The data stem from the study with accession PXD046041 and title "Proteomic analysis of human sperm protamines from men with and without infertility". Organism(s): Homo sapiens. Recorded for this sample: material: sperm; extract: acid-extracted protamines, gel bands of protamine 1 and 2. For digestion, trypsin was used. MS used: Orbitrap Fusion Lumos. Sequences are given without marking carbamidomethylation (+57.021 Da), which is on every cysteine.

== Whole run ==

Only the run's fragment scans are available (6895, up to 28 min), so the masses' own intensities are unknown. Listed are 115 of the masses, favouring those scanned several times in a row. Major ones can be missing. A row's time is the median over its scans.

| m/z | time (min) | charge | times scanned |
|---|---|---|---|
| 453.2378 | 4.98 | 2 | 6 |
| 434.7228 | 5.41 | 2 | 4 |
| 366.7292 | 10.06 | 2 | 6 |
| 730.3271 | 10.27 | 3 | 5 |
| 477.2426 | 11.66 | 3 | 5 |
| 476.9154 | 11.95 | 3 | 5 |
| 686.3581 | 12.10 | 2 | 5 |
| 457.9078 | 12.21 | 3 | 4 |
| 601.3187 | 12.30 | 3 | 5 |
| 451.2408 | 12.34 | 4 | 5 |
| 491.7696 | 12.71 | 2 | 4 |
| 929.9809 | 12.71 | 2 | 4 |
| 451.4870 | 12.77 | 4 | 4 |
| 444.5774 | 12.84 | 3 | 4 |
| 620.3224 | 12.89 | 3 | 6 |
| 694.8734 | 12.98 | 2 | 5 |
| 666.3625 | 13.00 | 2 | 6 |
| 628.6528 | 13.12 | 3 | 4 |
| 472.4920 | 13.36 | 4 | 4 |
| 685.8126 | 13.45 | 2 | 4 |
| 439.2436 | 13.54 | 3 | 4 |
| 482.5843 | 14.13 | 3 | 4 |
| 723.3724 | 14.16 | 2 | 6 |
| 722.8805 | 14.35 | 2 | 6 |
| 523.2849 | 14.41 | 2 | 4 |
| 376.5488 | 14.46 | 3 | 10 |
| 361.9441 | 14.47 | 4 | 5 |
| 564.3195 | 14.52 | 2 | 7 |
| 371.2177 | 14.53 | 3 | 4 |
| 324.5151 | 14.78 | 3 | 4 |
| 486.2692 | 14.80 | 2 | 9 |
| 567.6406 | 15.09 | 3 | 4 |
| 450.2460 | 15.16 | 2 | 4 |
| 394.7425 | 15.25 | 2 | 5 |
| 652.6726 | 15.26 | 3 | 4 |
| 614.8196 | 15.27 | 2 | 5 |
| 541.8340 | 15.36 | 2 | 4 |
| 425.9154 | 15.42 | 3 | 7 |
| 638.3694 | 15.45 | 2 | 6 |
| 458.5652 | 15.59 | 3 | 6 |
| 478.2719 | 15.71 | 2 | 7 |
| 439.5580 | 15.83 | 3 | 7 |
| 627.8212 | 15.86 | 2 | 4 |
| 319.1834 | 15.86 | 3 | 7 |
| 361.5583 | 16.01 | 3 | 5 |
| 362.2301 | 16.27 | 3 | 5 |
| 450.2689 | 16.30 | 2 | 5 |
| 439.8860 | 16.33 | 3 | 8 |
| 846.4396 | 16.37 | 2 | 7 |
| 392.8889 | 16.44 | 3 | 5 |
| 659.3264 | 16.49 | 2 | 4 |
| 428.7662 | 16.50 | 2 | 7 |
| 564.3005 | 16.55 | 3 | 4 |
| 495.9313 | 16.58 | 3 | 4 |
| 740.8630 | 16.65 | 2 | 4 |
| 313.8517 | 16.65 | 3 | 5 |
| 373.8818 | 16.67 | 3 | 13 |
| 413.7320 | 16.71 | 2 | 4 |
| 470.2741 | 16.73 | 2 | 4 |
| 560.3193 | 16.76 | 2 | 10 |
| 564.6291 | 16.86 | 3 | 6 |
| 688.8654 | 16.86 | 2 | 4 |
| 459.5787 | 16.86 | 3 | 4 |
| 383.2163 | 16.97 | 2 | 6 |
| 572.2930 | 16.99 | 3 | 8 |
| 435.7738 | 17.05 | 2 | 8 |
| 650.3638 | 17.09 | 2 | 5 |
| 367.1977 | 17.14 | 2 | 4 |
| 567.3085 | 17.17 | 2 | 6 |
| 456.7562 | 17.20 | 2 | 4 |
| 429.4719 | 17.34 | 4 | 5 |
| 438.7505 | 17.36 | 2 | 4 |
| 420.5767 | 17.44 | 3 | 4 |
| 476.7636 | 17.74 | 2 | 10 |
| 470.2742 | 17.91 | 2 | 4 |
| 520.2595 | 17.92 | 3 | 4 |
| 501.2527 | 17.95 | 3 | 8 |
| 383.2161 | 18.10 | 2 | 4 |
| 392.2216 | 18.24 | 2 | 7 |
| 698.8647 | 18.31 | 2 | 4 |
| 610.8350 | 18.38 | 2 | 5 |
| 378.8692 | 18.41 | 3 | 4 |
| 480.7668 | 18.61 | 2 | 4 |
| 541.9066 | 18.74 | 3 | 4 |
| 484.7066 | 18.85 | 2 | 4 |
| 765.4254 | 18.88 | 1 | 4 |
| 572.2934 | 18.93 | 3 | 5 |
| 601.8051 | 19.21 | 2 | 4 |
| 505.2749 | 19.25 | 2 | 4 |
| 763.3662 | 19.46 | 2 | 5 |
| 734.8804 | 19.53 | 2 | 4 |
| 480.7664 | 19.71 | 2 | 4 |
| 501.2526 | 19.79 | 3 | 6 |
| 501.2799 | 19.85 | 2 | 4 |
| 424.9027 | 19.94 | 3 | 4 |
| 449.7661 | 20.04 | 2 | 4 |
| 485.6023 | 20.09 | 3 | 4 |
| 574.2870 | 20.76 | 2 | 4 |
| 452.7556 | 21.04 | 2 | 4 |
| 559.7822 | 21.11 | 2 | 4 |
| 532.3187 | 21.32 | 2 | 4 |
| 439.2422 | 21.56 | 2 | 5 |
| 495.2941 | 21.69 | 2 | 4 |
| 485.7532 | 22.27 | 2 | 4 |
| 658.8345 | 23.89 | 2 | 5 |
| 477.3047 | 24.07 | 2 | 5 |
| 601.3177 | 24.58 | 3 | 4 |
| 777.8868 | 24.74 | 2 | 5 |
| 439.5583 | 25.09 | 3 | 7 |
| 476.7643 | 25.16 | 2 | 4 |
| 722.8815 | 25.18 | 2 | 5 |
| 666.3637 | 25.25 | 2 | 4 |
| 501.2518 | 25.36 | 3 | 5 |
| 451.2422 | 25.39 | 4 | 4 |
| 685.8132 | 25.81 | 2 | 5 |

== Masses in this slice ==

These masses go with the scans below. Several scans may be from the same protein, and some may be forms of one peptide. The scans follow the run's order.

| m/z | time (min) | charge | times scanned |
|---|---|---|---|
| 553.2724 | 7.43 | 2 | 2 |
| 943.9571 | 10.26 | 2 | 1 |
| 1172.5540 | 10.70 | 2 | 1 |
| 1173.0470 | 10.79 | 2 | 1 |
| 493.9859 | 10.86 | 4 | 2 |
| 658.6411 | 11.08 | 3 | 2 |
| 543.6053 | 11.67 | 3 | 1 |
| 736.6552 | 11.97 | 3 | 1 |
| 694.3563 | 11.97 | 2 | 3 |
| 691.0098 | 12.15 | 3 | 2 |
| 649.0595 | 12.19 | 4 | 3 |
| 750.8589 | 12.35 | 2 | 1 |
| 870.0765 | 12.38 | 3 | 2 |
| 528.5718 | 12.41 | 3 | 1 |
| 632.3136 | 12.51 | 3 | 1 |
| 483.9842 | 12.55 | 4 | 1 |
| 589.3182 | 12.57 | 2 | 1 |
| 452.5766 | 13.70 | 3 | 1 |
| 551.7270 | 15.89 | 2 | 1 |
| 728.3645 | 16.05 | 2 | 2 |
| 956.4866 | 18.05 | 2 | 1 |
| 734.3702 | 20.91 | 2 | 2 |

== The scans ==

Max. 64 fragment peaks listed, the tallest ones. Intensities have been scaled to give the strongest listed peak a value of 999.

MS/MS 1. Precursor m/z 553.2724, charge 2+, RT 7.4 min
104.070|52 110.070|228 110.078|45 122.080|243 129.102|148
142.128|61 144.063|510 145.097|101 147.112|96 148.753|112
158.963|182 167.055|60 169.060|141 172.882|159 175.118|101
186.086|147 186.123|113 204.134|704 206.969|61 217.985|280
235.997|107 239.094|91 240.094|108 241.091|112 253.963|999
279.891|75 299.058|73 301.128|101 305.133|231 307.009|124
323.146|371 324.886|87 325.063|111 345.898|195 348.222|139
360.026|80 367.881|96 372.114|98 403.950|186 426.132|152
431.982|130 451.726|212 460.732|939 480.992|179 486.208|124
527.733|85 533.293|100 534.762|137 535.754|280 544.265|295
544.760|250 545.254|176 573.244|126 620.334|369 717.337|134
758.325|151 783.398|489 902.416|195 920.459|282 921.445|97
Top hit: no reliable match

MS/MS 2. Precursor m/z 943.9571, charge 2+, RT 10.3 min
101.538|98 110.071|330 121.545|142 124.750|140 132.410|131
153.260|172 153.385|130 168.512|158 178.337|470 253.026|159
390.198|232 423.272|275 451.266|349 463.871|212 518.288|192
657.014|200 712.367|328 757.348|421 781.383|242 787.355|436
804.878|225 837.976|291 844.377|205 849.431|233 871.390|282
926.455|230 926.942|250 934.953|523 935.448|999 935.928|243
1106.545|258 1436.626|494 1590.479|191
Top hit: VTIHSQDQEHGHKENK
Conf.: 90%
Not ruled out: none in contention
Peak identities:
935.448  precursor-NH3^2
934.953  precursor-H2O^2
1436.626  y12
787.355  y13^2
451.266  b4
110.071  imm H
712.367  y6
423.272  a4
1106.545  y9
781.383  b7
849.431  y7
390.198  y3
804.878  b14-H2O^2
518.288  y4

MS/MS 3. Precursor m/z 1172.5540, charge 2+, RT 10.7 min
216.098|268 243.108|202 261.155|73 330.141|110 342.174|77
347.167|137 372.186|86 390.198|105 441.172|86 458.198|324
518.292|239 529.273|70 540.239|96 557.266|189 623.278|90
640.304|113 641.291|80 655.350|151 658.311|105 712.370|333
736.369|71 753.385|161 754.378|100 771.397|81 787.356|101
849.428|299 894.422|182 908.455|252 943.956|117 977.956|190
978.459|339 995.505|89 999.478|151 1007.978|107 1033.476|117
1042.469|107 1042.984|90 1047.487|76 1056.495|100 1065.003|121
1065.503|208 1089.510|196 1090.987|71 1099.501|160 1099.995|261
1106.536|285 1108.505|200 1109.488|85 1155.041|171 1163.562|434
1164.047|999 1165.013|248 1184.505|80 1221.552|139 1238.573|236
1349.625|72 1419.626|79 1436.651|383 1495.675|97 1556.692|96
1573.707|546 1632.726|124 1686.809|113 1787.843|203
Relative to scan 2, this peptide measures about 457.19 Da heavier. Shared peaks include scan 2's y3, y4, y6, y7, y9, y12 and y13^2. Shifted by that mass: that scan's b4 to 908.455 (b8 here), b7 to 1238.573 (b11 here).
Top hit: SQNQVTIHSQDQEHGHKENK
Conf.: 99%
Not ruled out: none in contention
Peak identities:
1164.047  precursor-NH3^2
1573.707  y13
1436.651  y12
978.459  b17^2 13C
712.370  y6
458.198  b4
849.428  y7
1106.536  y9
216.098  b2
1099.995  b19^2 13C
908.455  b8
518.292  y4
1238.573  b11
1065.503  y18^2 13C
1787.843  y15
243.108  int(QN)
1089.510  y9-NH3
977.956  b17^2
557.266  b5
894.422  y15^2
753.385  b7-H2O
1099.501  b19^2
999.478  y17-NH3^2
655.350  y5
1221.552  y10
1632.726  b14
1065.003  y18^2
1033.476  b18-H2O^2
943.956  y16^2
640.304  b6-H2O
1686.809  y14
330.141  b3
1007.978  y17^2
1042.469  b18^2
390.198  y3
658.311  b6
787.356  y13^2
754.378  b7-NH3
1056.495  y18-NH3^2
1495.675  b13
1556.692  y13-NH3
540.239  b5-NH3
372.186  y3-H2O
441.172  b4-NH3
771.397  b7
641.291  b6-NH3
1419.626  y12-NH3
342.174  int(NQV)
261.155  y2
1349.625  y11
1090.987  b19-NH3^2
529.273  a5

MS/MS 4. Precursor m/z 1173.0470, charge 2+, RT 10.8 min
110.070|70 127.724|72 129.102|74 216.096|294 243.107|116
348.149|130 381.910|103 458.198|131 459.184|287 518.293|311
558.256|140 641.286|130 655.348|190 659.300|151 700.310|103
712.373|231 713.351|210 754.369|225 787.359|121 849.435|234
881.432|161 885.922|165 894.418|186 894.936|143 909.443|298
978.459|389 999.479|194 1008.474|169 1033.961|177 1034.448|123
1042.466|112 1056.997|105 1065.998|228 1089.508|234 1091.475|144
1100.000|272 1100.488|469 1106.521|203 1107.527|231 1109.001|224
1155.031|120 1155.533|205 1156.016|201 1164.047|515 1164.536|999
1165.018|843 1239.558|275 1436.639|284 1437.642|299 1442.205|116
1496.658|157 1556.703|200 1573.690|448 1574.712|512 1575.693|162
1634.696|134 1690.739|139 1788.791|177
Against scan 3, this peptide measures about 0.99 Da heavier. Shared peaks include scan 3's y5, y6, y7, y9, y12, y13, y13^2 and y15^2. Shifted by that mass: scan 3's b4 to 459.184, b5 to 558.256, b6 to 659.300, b8 to 909.443, b11 to 1239.558.
Top hit: SQNQ(deam)VTIHSQDQEHGHKENK
Conf.: 70%
Not ruled out: SQN(deam)QVTIHSQDQEHGHKENK - 25%
Positional isomers that this scan does not fully resolve.
Peak identities for the first candidate:
1164.536  precursor-NH3^2
1164.047  precursor-H2O^2
1573.690  y13
978.459  y8
518.293  y4
1437.642  y12 13C
909.443  b8
216.096  b2
459.184  b4
1436.639  y12
1239.558  b11
1100.000  b19^2
1089.508  y9-NH3
849.435  y7
712.373  y6
1107.527  b10-NH3
754.369  b7-H2O
1106.521  y9
1556.703  y13-NH3
999.479  y17-H2O^2
655.348  y5
894.418  y15^2
1033.961  b18-H2O^2
1008.474  y17^2
885.922  y15-NH3^2
1496.658  b13
659.300  b6
1091.475  b19-NH3^2
558.256  b5
1690.739  b15
641.286  b6-H2O
1034.448  b18-NH3^2
787.359  y13^2
243.107  int(QN)
1056.997  y18-NH3^2
129.102  y1-H2O
110.070  imm H

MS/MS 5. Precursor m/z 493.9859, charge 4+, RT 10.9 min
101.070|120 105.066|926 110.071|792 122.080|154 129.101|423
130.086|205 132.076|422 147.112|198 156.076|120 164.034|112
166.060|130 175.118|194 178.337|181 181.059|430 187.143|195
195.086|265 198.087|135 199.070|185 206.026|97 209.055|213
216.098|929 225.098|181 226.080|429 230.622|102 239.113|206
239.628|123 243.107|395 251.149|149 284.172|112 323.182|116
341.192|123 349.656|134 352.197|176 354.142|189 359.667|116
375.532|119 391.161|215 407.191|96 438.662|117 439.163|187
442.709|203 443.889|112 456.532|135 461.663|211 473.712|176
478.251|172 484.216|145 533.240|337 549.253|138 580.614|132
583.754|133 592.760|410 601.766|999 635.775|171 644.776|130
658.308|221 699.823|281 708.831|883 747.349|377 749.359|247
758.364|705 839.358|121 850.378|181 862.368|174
Compared with scan 3, the neutral mass is about 371.18 Da lighter. The peaks in common include that scan's b2 and b6. Moved by the same mass: that scan's y4 to 147.112 (y1 here), y5 to 284.172 (y2 here), y6 to 341.192 (y3 here), y7 to 478.251 (y4 here), y10 to 850.378 (y7 here).
Top hit: SQNQVTIHSQDQEHGHK
Conf.: 99%
Not ruled out: none in contention
Peak identities:
601.766  y10^2
216.098  b2
708.831  y12^2
110.071  imm H
758.364  y13^2
129.101  y1-H2O
592.760  y10-H2O^2
243.107  int(QN)
533.240  y9^2
699.823  y12-H2O^2
195.086  int(HG)
749.359  y13-H2O^2
658.308  b6
130.086  y1-NH3
147.112  y1
199.070  b2-NH3
225.098  int(HS)
850.378  y7
352.197  int(TIH)
478.251  y4
251.149  int(IH)
198.087  b2-H2O
341.192  y3
239.628  y4^2
101.070  imm Q
323.182  y3-H2O
359.667  y6-NH3^2
284.172  y2

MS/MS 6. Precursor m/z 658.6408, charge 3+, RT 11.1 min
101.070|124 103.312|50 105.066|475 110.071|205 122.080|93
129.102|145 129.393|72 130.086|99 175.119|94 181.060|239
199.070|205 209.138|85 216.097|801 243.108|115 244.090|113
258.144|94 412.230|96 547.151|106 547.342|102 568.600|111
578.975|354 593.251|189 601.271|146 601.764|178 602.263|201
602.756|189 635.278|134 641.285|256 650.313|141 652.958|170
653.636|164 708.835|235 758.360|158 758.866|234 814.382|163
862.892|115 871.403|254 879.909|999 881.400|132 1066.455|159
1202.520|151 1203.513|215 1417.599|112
Top hit: SQNQVTIHSQ(deam)DQEHGHK
Conf.: 35%
Not ruled out: SQNQVTIHSQDQ(deam)EHGHK - 35%; SQN(deam)QVTIHSQDQEHGHK - 5%; SQNQ(deam)VTIHSQDQEHGHK - 5%
Positional isomers that this scan does not fully resolve.
Peak identities for the first candidate:
879.909  y15^2
216.097  b2
641.285  b6-NH3
871.403  y15-NH3^2
758.866  y13^2
1203.513  y10
199.070  b2-NH3
110.071  imm H
602.263  y10^2
593.251  y10-H2O^2
652.958  precursor-NH3^3
814.382  y14-NH3^2
1066.455  y9
129.102  y1-H2O
101.070  imm Q
243.108  int(QN)
130.086  y1-NH3

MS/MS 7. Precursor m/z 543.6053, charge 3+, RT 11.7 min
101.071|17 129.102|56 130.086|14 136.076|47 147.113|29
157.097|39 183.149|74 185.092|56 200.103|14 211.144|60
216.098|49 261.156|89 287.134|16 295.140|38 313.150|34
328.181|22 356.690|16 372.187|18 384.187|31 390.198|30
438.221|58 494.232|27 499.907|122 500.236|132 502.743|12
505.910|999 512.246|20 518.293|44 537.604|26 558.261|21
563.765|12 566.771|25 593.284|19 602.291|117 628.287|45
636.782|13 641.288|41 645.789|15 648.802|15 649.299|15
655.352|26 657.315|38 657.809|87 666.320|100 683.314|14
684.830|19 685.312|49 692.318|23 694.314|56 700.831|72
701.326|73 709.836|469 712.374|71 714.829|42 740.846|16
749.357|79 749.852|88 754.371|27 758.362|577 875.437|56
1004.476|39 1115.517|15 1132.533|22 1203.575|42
Top hit: IPSQAQEYGHKENK
Conf.: 99%
Not ruled out: none in contention
Peak identities:
505.910  y13^3
758.362  y13^2
709.836  y12^2
602.291  y10^2
666.320  y11^2
261.156  y2
749.852  y13-NH3^2
657.809  y11-NH3^2
749.357  y13-H2O^2
183.149  a2
701.326  y12-NH3^2
700.831  y12-H2O^2
712.374  y6
211.144  b2
438.221  y7^2
875.437  y7
129.102  y1-H2O
185.092  int(PS)
216.098  int(SQ)
136.076  imm Y
518.293  y4
1203.575  y10
641.288  int(PSQAQE)
1004.476  y8
157.097  int(PS-CO)
295.140  int(PSQ-H2O)
657.315  y11-H2O^2
313.150  int(PSQ)
384.187  int(PSQA)
390.198  y3
147.113  y1
494.232  y8-NH3^2
754.371  b7
655.352  y5
537.604  precursor-H2O^3
566.771  y9^2
328.181  y5^2
1132.533  y9
558.261  y9-NH3^2
512.246  int(PSQAQ)
684.830  b12^2
593.284  y10-H2O^2
372.187  y3-H2O
101.071  imm Q
356.690  y6^2
287.134  int(SQA)
1115.517  y9-NH3
200.103  int(QA)
130.086  y1-NH3
502.743  y8^2

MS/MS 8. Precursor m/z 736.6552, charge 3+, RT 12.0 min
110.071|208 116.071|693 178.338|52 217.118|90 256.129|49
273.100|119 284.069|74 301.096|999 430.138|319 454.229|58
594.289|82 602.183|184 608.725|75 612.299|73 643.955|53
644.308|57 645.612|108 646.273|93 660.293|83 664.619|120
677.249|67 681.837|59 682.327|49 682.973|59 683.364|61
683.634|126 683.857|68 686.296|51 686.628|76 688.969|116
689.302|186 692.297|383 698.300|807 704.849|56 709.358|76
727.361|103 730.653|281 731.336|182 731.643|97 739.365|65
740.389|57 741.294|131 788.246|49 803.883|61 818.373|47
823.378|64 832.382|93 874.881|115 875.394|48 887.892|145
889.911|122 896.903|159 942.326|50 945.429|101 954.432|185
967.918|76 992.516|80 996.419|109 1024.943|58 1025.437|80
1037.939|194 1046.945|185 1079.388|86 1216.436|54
Top hit: M(diox)HEGDEGPGHHHKPGLGEGTP
Conf.: 85%
Not ruled out: none in contention
Peak identities:
301.096  b2
116.071  y1
430.138  b3
730.653  precursor-H2O^3
110.071  imm H
1037.939  b20-H2O^2
954.432  y19^2
1046.945  b20^2
602.183  b5
741.294  b13^2
889.911  y18^2
273.100  a2
874.881  b16^2
996.419  b19^2
727.361  y8
945.429  y19-H2O^2
217.118  y2
1079.388  b10
992.516  y10
709.358  y8-H2O
967.918  b18^2
608.725  b11^2
612.299  y7-H2O
677.249  b12^2
739.365  y15^2
803.883  y16^2
454.229  int(PGLGE)
1216.436  b11
942.326  b9
788.246  b7
256.129  y3-H2O

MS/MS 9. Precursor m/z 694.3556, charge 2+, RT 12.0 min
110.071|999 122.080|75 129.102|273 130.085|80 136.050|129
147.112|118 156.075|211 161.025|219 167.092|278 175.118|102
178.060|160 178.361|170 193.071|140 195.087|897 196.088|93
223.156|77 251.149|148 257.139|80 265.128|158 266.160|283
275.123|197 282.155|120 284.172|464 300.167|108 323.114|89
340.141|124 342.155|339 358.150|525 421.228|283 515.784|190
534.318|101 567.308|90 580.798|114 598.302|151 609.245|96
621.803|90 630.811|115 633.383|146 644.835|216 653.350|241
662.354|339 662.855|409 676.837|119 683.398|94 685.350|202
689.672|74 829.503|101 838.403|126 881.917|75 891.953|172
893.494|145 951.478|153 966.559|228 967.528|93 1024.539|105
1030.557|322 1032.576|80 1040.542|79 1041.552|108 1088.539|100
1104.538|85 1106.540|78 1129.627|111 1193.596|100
Top hit: unassigned

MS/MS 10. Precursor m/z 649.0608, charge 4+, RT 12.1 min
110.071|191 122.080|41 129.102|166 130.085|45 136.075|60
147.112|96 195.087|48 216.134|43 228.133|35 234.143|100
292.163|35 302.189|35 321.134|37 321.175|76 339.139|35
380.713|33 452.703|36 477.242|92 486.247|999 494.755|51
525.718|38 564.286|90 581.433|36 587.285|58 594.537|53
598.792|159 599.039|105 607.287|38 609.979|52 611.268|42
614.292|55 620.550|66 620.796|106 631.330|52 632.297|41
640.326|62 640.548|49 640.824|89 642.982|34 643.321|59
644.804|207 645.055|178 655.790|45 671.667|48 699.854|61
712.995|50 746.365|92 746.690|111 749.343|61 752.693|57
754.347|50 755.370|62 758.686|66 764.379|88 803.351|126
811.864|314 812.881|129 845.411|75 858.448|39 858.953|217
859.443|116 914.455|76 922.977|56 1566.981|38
Top hit: NSHQN(deam)KGHYQNVVDVREEHSSK
Conf.: 55%
Not ruled out: NSHQ(deam)NKGHYQNVVDVREEHSSK - 25%; N(deam)SHQNKGHYQNVVDVREEHSSK - 5%
Positional isomers that this scan does not fully resolve.
Peak identities for the first candidate:
486.247  y8^2
811.864  b14^2
644.804  precursor-NH3^4
110.071  imm H
645.055  precursor-NH3^4 13C
129.102  y1-H2O
598.792  y20^4
803.351  b14-NH3^2
599.039  y20^4 13C
234.143  y2
147.112  y1
477.242  y8-H2O^2
321.175  y3
845.411  y14^2
755.370  y13-NH3^2
699.854  y12^2
136.075  imm Y
754.347  b13^2
195.087  int(GH)
130.085  y1-NH3
216.134  y2-H2O
525.718  b9-NH3^2
452.703  b8^2
339.139  b3

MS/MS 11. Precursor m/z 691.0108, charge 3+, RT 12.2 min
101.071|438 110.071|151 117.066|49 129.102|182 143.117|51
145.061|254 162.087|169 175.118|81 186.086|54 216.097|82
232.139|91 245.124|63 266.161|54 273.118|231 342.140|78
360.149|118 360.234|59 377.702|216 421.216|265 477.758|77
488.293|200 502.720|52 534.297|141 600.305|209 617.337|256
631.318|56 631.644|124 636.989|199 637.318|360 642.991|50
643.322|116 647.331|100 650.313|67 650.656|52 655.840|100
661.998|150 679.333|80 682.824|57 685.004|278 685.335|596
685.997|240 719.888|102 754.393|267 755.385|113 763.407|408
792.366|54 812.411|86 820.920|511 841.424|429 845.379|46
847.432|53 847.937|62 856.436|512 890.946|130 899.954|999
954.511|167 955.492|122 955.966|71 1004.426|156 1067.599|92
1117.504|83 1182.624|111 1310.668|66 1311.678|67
Top hit: SGQSADSKQDLLSHEQKGR
Conf.: 99%
Not ruled out: none in contention
Peak identities:
899.954  y16^2
685.335  precursor-NH3^3
856.436  y15^2
820.920  y14^2
101.071  imm Q
841.424  y7
763.407  y13^2
685.004  precursor-H2O^3
754.393  y6
421.216  y7^2
617.337  y5
145.061  b2
273.118  b3
377.702  y6^2
600.305  y5-NH3
488.293  y4
954.511  y8
1004.426  b10
110.071  imm H
661.998  y18^3
534.297  y9^2
890.946  y16-H2O^2
360.149  b4
1182.624  y10
719.888  y12^2
655.840  y11^2
647.331  y11-NH3^2
1067.599  y9
232.139  y2
812.411  y14-NH3^2
1117.504  b11
216.097  int(QS)
175.118  y1
342.140  b4-H2O
477.758  y8^2
650.313  b13-H2O^2
1311.678  y11 13C
1310.668  y11
245.124  a3
847.937  y15-NH3^2
360.234  y3
186.086  int(GQ)
792.366  b15^2
847.432  y15-H2O^2
502.720  b10^2
642.991  y17^3
117.066  a2

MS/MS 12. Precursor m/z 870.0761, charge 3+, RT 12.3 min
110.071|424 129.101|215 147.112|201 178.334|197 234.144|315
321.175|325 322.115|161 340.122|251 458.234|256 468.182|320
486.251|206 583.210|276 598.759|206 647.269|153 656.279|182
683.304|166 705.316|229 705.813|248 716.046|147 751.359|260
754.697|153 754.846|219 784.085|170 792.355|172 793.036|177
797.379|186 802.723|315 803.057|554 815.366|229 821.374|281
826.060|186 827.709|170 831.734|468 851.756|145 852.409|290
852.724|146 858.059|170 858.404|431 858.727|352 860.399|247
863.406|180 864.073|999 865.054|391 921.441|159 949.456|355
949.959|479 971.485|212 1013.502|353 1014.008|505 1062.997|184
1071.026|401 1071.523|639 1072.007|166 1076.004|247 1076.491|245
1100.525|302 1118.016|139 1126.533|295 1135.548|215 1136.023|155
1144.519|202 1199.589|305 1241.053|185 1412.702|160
Top hit: NSHQNKGH(ox)YQNVVDVREEHSSK
Conf.: 30%
Not ruled out: none in contention
Peak identities:
864.073  precursor-H2O^3
1071.523  y18^2
110.071  imm H
321.175  y3
234.144  y2
1126.533  y19-H2O^2
458.234  y4
860.399  b15-NH3^2
1076.004  b18^2
129.101  y1-H2O
1135.548  y19^2
971.485  y8
486.251  y8^2
1144.519  b19^2
147.112  y1
1062.997  y18-NH3^2
322.115  b3-NH3
1136.023  b19-NH3^2

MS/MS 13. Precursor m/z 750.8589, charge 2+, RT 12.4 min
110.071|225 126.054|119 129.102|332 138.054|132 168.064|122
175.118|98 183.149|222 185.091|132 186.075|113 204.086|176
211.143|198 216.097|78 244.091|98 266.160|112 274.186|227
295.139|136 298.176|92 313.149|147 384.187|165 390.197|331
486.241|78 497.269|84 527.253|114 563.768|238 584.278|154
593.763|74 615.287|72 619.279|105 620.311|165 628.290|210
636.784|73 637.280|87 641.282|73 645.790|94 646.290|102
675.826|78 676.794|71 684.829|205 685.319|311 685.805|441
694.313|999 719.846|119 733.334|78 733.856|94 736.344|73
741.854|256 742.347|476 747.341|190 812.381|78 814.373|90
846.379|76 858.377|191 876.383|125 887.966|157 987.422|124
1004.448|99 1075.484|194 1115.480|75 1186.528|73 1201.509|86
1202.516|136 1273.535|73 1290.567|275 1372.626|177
Against scan 7, this peptide measures about 128.09 Da lighter. Recurring here: that scan's b2 and b12^2. Moved by the same mass: that scan's y4 to 390.197 (y3 here), y5 to 527.253 (y4 here), y6 to 584.278 (y5 here), y7 to 747.341 (y6 here), y8 to 876.383 (y7 here).
Top hit: IPSQAQEYGHKEN
Conf.: 99%
Not ruled out: none in contention
Peak identities:
694.313  y12^2
742.347  precursor-NH3^2
685.805  y12-NH3^2
390.197  y3
685.319  y12-H2O^2
1290.567  y11
741.854  precursor-H2O^2
110.071  imm H
183.149  a2
684.829  b12^2
211.143  b2
1075.484  y9
858.377  y7-H2O
747.341  y6
620.311  b11^2
384.187  int(PSQA)
584.278  y5
313.149  int(PSQ)
295.139  int(PSQ-H2O)
185.091  int(PS)
876.383  y7
987.422  y8-NH3
527.253  y4
266.160  int(HK)
646.290  y11^2 13C
1004.448  y8
244.091  y2-H2O
645.790  y11^2
298.176  b3
637.280  y11-NH3^2
497.269  b5
675.826  b12-H2O^2
216.097  int(SQ)
593.763  y10-NH3^2
636.784  y11-H2O^2
1273.535  y11-NH3

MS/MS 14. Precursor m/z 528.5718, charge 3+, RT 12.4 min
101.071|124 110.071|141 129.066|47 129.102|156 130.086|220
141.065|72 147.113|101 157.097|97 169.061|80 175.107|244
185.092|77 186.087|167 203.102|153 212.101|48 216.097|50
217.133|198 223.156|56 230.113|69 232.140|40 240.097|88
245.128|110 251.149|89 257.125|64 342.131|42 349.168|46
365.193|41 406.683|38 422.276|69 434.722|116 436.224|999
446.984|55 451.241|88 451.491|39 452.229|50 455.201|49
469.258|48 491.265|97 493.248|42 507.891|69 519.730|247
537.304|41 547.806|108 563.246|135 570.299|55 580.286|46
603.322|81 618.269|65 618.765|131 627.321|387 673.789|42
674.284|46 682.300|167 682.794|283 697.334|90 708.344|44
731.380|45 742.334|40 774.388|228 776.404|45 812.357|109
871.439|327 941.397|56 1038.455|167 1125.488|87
Top hit: TTQQSPEDCDFKK
Conf.: 99%
Not ruled out: none in contention
Peak identities:
682.794  y11-NH3^2
519.730  y8^2
175.107  a2
130.086  y1-NH3
682.300  y11-H2O^2
1038.455  y8
129.102  y1-H2O
203.102  b2
563.246  y9^2
618.765  y10-NH3^2
101.071  imm Q
812.357  y6
147.113  y1
697.334  y5
1125.488  y9
185.092  b2-H2O
422.276  y3
618.269  y10-H2O^2
941.397  y7
349.168  y5^2
342.131  int(PED)
537.304  y4
406.683  y6^2

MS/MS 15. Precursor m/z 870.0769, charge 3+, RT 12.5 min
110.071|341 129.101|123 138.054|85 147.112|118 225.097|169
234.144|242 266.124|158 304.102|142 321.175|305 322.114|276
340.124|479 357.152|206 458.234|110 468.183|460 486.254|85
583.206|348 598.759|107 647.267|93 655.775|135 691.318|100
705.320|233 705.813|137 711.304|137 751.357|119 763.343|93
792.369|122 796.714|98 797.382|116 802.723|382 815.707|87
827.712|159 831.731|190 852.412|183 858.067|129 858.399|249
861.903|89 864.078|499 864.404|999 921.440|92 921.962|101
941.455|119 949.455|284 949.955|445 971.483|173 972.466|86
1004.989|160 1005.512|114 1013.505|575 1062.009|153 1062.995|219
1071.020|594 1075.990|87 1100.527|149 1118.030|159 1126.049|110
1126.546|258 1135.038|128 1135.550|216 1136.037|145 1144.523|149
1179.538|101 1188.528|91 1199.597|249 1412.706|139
Top hit: NSHQNKGH(ox)YQNVVDVREEHSSK
Conf.: 30%
Not ruled out: none in contention
Peak identities:
864.404  precursor-NH3^3
864.078  precursor-H2O^3
110.071  imm H
321.175  y3
322.114  b3-NH3
1126.546  y19-H2O^2
234.144  y2
1062.995  y18-NH3^2
1135.550  y19^2
971.483  y8
225.097  b4-H2O^2
1144.523  b19^2
129.101  y1-H2O
941.455  y16-H2O^2
147.112  y1
458.234  y4
1179.538  b20-NH3^2
691.318  b6-H2O
1075.990  b18^2
486.254  y8^2

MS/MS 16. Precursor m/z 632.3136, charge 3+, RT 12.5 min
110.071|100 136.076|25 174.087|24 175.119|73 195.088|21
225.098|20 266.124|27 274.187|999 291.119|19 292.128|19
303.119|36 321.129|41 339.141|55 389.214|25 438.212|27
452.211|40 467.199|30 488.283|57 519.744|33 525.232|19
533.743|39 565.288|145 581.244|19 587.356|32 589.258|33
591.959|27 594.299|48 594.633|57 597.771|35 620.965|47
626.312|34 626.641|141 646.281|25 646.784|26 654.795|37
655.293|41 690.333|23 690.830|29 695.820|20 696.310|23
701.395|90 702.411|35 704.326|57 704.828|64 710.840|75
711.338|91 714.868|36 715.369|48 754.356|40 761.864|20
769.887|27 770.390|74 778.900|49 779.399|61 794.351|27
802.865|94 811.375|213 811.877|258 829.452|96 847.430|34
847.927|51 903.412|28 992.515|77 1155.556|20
Top hit: NSHQNKGHYQNVVDVR
Conf.: 99%
Not ruled out: none in contention
Peak identities:
274.187  y2
811.877  b14^2 13C
811.375  b14^2
565.288  y9^2
626.641  precursor-NH3^3
110.071  imm H
829.452  y7
802.865  b14-NH3^2
701.395  y6
992.515  y8
770.390  y13-NH3^2
175.119  y1
704.828  b12^2 13C
779.399  y13^2 13C
488.283  y4
594.633  y15^3 13C
704.326  b12^2
339.141  b3
847.927  y14^2 13C
778.900  y13^2
715.369  y12^2 13C
594.299  y15^3
655.293  b11^2 13C
321.129  b3-H2O
452.211  b8^2
533.743  b9^2
654.795  b11^2
714.868  y12^2
597.771  b10^2
626.312  precursor-H2O^3
847.430  y14^2
589.258  b10-NH3^2
587.356  y5
467.199  b4
903.412  b8
266.124  int(HQ)
769.887  y13-H2O^2
646.784  b11-NH3^2 13C
646.281  b11-NH3^2
136.076  imm Y
389.214  y3
174.087  a2
195.088  int(GH)
225.098  b4-H2O^2
695.820  b12-NH3^2
525.232  b9-NH3^2
292.128  int(YQ)
581.244  b5

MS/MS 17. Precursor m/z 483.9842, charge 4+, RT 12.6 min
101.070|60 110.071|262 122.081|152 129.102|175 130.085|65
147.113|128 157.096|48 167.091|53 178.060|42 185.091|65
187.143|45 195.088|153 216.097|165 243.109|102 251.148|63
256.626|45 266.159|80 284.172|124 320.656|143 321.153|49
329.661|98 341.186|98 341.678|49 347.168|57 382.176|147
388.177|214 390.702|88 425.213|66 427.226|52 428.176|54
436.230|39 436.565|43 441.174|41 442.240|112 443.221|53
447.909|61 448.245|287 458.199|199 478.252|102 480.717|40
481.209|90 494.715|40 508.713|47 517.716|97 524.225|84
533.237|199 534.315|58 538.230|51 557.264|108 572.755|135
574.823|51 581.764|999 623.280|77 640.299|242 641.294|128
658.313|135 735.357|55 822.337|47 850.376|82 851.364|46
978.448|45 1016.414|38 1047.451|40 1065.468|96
Top hit: SQNQVTIPSQDQEHGHK
Conf.: 99%
Not ruled out: none in contention
Peak identities:
581.764  y10^2
110.071  imm H
640.299  b6-H2O
388.177  y10^3
458.199  b4
533.237  y9^2
129.102  y1-H2O
216.097  b2
195.088  int(HG)
658.313  b6
572.755  y10-H2O^2
147.113  y1
641.294  b6-NH3
284.172  y2
557.264  b5
243.109  int(QN)
478.252  y4
1065.468  y9
481.209  y8-NH3^2
524.225  y9-H2O^2
850.376  y7
266.159  y2-H2O
185.091  int(PS)
130.085  y1-NH3
101.070  imm Q
735.357  y6
428.176  int(PSQD)
167.091  int(HG-CO)
443.221  int(NQVT)
157.096  int(PS-CO)
978.448  y8
441.174  b4-NH3
1047.451  y9-H2O
480.717  y8-H2O^2

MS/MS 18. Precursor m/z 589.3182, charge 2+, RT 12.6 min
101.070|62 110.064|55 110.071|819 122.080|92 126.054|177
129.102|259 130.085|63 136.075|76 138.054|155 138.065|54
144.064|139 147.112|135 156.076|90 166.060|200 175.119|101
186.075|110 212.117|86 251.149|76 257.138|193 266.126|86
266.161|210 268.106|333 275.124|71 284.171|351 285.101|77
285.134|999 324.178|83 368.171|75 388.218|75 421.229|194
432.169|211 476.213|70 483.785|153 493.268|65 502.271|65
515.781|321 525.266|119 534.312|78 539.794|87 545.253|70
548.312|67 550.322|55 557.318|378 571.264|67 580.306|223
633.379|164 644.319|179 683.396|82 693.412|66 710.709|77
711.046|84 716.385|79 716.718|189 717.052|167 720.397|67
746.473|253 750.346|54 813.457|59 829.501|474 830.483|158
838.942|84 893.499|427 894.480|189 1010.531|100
Top hit: FHM(ox)IVIHHK
Conf.: 99%
Not ruled out: none in contention
Peak identities:
285.134  b2
110.071  imm H
829.501  y7-CH4SO
893.499  y7
557.318  precursor-CH4SO^2
284.171  y2
515.781  y8^2
129.102  y1-H2O
746.473  y6
580.306  precursor-H2O^2
432.169  b3
266.161  y2-H2O
421.229  y3
257.138  a2
644.319  b5
633.379  y5
483.785  y8-CH4SO^2
147.112  y1
534.312  y4
285.101  int(HM(ox))
251.149  int(IH)
368.171  b3-CH4SO
275.124  int(HH)
545.253  b4
130.085  y1-NH3

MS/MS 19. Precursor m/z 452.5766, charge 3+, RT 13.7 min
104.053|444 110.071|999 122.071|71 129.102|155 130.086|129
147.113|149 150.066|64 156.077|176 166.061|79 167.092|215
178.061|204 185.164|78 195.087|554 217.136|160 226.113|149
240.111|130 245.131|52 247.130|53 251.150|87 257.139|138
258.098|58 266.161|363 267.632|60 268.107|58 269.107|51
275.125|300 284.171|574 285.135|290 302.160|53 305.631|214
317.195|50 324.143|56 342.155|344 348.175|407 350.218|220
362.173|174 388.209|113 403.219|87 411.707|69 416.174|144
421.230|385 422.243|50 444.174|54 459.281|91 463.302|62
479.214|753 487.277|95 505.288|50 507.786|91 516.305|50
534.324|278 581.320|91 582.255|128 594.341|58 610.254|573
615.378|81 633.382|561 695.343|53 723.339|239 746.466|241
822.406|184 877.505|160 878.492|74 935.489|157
Compared with scan 18, the neutral mass is about 178.09 Da heavier. Shared peaks include that scan's y1, y2, y3, y5 and y6. Shifted by that mass: that scan's b3 to 610.254 (b5 here), b4 to 723.339 (b6 here), b5 to 822.406 (b7 here).
Top hit: GHFHMIVIHHK
Conf.: 99%
Not ruled out: none in contention
Peak identities:
110.071  imm H
479.214  b4
284.171  y2
610.254  b5
633.382  y5
195.087  b2
104.053  imm M
421.230  y3
266.161  y2-H2O
342.155  b3
275.125  int(HH)
285.135  int(HF)
746.466  y6
723.339  b6
350.218  int(VIH)
167.092  a2
305.631  b5^2
822.406  b7
362.173  b6^2
217.136  int(MI-CO)
877.505  y7
935.489  b8
129.102  y1-H2O
147.113  y1
416.174  int(FHM)
257.139  int(HF-CO)
240.111  b4^2
130.086  y1-NH3
388.209  int(IHH)
487.277  int(VIHH)
581.320  y9^2
507.786  y8^2
403.219  y3-H2O
251.150  int(IH)
411.707  b7^2
463.302  int(IVIH)
324.143  b3-H2O
695.343  a6
247.130  int(HH-CO)
245.131  int(MI)
269.107  int(HM)
516.305  y4-H2O
317.195  y5^2

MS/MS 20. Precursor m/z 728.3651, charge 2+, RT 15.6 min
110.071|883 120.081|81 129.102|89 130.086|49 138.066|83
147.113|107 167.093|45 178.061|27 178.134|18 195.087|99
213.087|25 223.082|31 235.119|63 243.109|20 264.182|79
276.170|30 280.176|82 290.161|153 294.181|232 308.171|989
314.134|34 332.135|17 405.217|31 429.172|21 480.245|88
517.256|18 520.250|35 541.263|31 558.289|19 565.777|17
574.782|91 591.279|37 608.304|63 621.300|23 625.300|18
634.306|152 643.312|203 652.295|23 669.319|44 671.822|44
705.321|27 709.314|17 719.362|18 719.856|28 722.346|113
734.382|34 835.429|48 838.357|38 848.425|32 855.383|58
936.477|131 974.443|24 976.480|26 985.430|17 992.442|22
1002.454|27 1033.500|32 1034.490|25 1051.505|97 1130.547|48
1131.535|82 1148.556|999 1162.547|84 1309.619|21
Top hit: LGHPDTLNQGEFK
Conf.: 99%
Not ruled out: none in contention
Peak identities:
1148.556  y10
308.171  b3
110.071  imm H
294.181  y2
643.312  y11^2
290.161  b3-H2O
634.306  y11-H2O^2
936.477  y8
722.346  y6
147.113  y1
195.087  int(GH)
1051.505  y9
574.782  y10^2
129.102  y1-H2O
480.245  y4
1162.547  b11
1131.535  y10-NH3
280.176  a3
120.081  imm F
608.304  y5
235.119  int(HP)
130.086  y1-NH3
1130.547  y10-H2O
835.429  y7
167.093  int(GH-CO)
669.319  int(PDTLNQ)
671.822  y12^2
591.279  y5-NH3
520.250  b5
734.382  b7
314.134  int(PDT)
1033.500  b10
848.425  b8
541.263  int(PDTLN)
276.170  y2-H2O
719.856  precursor-NH3^2
705.321  y6-NH3
976.480  b9
213.087  int(PD)
621.300  b6
429.172  int(NQGE)
1309.619  b12
243.109  int(NQ)
719.362  precursor-H2O^2
517.256  b10^2
565.777  y10-H2O^2

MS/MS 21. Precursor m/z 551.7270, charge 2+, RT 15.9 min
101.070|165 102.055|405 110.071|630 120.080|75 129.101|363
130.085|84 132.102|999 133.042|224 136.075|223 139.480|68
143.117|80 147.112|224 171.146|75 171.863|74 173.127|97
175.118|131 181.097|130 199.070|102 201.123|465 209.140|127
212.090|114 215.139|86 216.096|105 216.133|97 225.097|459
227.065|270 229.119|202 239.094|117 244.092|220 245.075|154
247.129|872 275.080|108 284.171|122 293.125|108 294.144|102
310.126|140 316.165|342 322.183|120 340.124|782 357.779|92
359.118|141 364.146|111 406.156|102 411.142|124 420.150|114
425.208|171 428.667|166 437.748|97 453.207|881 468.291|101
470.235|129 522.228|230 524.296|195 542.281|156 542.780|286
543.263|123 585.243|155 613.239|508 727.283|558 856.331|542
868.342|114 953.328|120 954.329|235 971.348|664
Top hit: SHDLCNEDL
Conf.: 99%
Not ruled out: none in contention
Peak identities:
132.102  y1
453.207  b4
247.129  y2
340.124  b3
971.348  b8
110.071  imm H
727.283  b6
856.331  b7
613.239  b5
225.097  b2
102.055  imm E
227.065  int(ED-H2O)
954.329  b8-NH3
133.042  imm C(cam)
244.092  int(NE)
229.119  y2-H2O
428.667  b7^2
585.243  a5
245.075  int(ED)
359.118  int(NED)
953.328  b8-H2O
420.150  b7-NH3^2
364.146  b6^2
275.080  int(CN)
216.096  int(NE-CO)

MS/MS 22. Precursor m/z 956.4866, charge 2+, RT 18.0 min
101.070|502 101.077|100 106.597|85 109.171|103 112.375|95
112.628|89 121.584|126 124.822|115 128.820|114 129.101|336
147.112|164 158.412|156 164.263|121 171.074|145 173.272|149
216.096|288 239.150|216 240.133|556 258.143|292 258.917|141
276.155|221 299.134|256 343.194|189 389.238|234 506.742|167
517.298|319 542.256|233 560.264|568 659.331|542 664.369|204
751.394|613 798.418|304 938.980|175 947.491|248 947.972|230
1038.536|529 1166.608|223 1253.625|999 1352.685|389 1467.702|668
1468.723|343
Top hit: STQKDVSQSSISFQIEK
Conf.: 99%
Not ruled out: none in contention
Peak identities:
1253.625  y11
1467.702  y13
751.394  y6
560.264  b5
659.331  b6
1038.536  y9
101.070  imm Q
1352.685  y12
129.101  y1-H2O
517.298  y4
798.418  y14^2
258.143  y2-H2O
216.096  int(SQ)
299.134  b3-H2O
947.491  precursor-H2O^2
389.238  y3
542.256  b5-H2O
947.972  precursor-NH3^2
1166.608  y10
276.155  y2
664.369  y5
343.194  int(KDV)
147.112  y1
171.074  b2-H2O

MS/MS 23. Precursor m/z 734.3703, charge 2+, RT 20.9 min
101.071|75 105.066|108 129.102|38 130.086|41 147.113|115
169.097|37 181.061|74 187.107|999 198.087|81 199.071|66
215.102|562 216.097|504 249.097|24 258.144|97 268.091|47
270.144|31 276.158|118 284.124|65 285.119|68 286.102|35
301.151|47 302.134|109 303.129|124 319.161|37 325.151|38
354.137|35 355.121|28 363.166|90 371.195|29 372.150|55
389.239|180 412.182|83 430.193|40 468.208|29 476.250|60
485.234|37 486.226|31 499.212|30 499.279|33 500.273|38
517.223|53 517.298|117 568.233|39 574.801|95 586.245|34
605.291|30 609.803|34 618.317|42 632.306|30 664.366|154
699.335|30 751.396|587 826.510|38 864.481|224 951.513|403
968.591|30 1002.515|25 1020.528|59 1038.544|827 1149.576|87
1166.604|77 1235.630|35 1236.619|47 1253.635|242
Relative to scan 22, this peptide measures about 444.23 Da lighter. Shared peaks include scan 22's y2, y3, y4, y5, y6, y9, y10 and y11. Shifted by that mass: that scan's b6 to 215.102 (b2 here).
Top hit: DVSQSSISFQIEK
Conf.: 99%
Not ruled out: none in contention
Peak identities:
187.107  a2
1038.544  y9
751.396  y6
215.102  b2
216.097  int(SQ)
951.513  y8
1253.635  y11
864.481  y7
389.239  y3
664.366  y5
303.129  int(SQS)
276.158  y2
517.298  y4
147.113  y1
302.134  b3
258.144  y2-H2O
574.801  y10-H2O^2
363.166  int(SFQ)
1149.576  y10-NH3
412.182  b4-H2O
198.087  int(SQ-H2O)
1166.604  y10
101.071  imm Q
285.119  int(SQS-H2O)
284.124  b3-H2O
476.250  int(ISFQ)
1020.528  y9-H2O
517.223  b5
1236.619  y11-NH3
618.317  y11-H2O^2
130.086  y1-NH3
430.193  b4
129.102  y1-H2O
500.273  y4-NH3
1235.630  y11-H2O
586.245  b6-H2O
699.335  b7-H2O
499.212  b5-H2O
371.195  int(QIE)

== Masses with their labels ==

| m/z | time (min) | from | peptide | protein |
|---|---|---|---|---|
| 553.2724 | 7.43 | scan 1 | unlabelled | - |
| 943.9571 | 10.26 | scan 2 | VTIHSQDQEHGHKENK | SEMG2 |
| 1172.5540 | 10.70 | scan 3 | SQNQVTIHSQDQEHGHKENK | SEMG2 |
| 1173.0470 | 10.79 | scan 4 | SQNQ(deam)VTIHSQDQEHGHKENK (site uncertain) | SEMG2 |
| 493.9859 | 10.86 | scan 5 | SQNQVTIHSQDQEHGHK | SEMG2 |
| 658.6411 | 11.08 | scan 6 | SQNQVTIHSQ(deam)DQEHGHK (only a guess) | SEMG2, if the peptide is right |
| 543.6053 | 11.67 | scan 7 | IPSQAQEYGHKENK | SEMG2 |
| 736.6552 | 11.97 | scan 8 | M(diox)HEGDEGPGHHHKPGLGEGTP | S100A9 |
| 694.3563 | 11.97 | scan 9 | unlabelled | - |
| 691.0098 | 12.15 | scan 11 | SGQSADSKQDLLSHEQKGR | SEMG2 |
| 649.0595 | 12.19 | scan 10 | NSHQN(deam)KGHYQNVVDVREEHSSK (site uncertain) | SEMG2 |
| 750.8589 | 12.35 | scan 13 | IPSQAQEYGHKEN | SEMG2 |
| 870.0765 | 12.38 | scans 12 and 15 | NSHQNKGH(ox)YQNVVDVREEHSSK (only a guess) | SEMG2, if the peptide is right |
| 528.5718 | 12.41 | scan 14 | TTQQSPEDCDFKK | CAMP |
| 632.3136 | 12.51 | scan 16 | NSHQNKGHYQNVVDVR | SEMG2 |
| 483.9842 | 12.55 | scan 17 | SQNQVTIPSQDQEHGHK | SEMG2 |
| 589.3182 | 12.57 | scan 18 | FHM(ox)IVIHHK | SEMG2 |
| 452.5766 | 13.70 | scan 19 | GHFHMIVIHHK | SEMG2 |
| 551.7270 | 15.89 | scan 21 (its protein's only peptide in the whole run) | SHDLCNEDL | PATE1 (rests on one peptide) |
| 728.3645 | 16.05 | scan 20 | LGHPDTLNQGEFK | S100A9 |
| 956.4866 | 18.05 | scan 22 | STQKDVSQSSISFQIEK | SEMG2 |
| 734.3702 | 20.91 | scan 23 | DVSQSSISFQIEK | SEMG2 |

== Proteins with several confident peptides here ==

- Scans 2, 3, 4, 5, 7, 10, 11, 13, 16, 17, 18, 19, 22 and 23: 13 peptides of Semenogelin-2 (SEMG2, Q02383). These scans cover residues 121-131, 212-233, 326-345, 392-405, 446-462, 484-500 and 527-545 of its 582 residues. Scans 6, 12 and 15 may belong here too.
- Scans 8 and 20: 2 peptides of Protein S100-A9 (S100A9, P06702). These scans cover residues 26-38 and 94-114 of its 114 residues.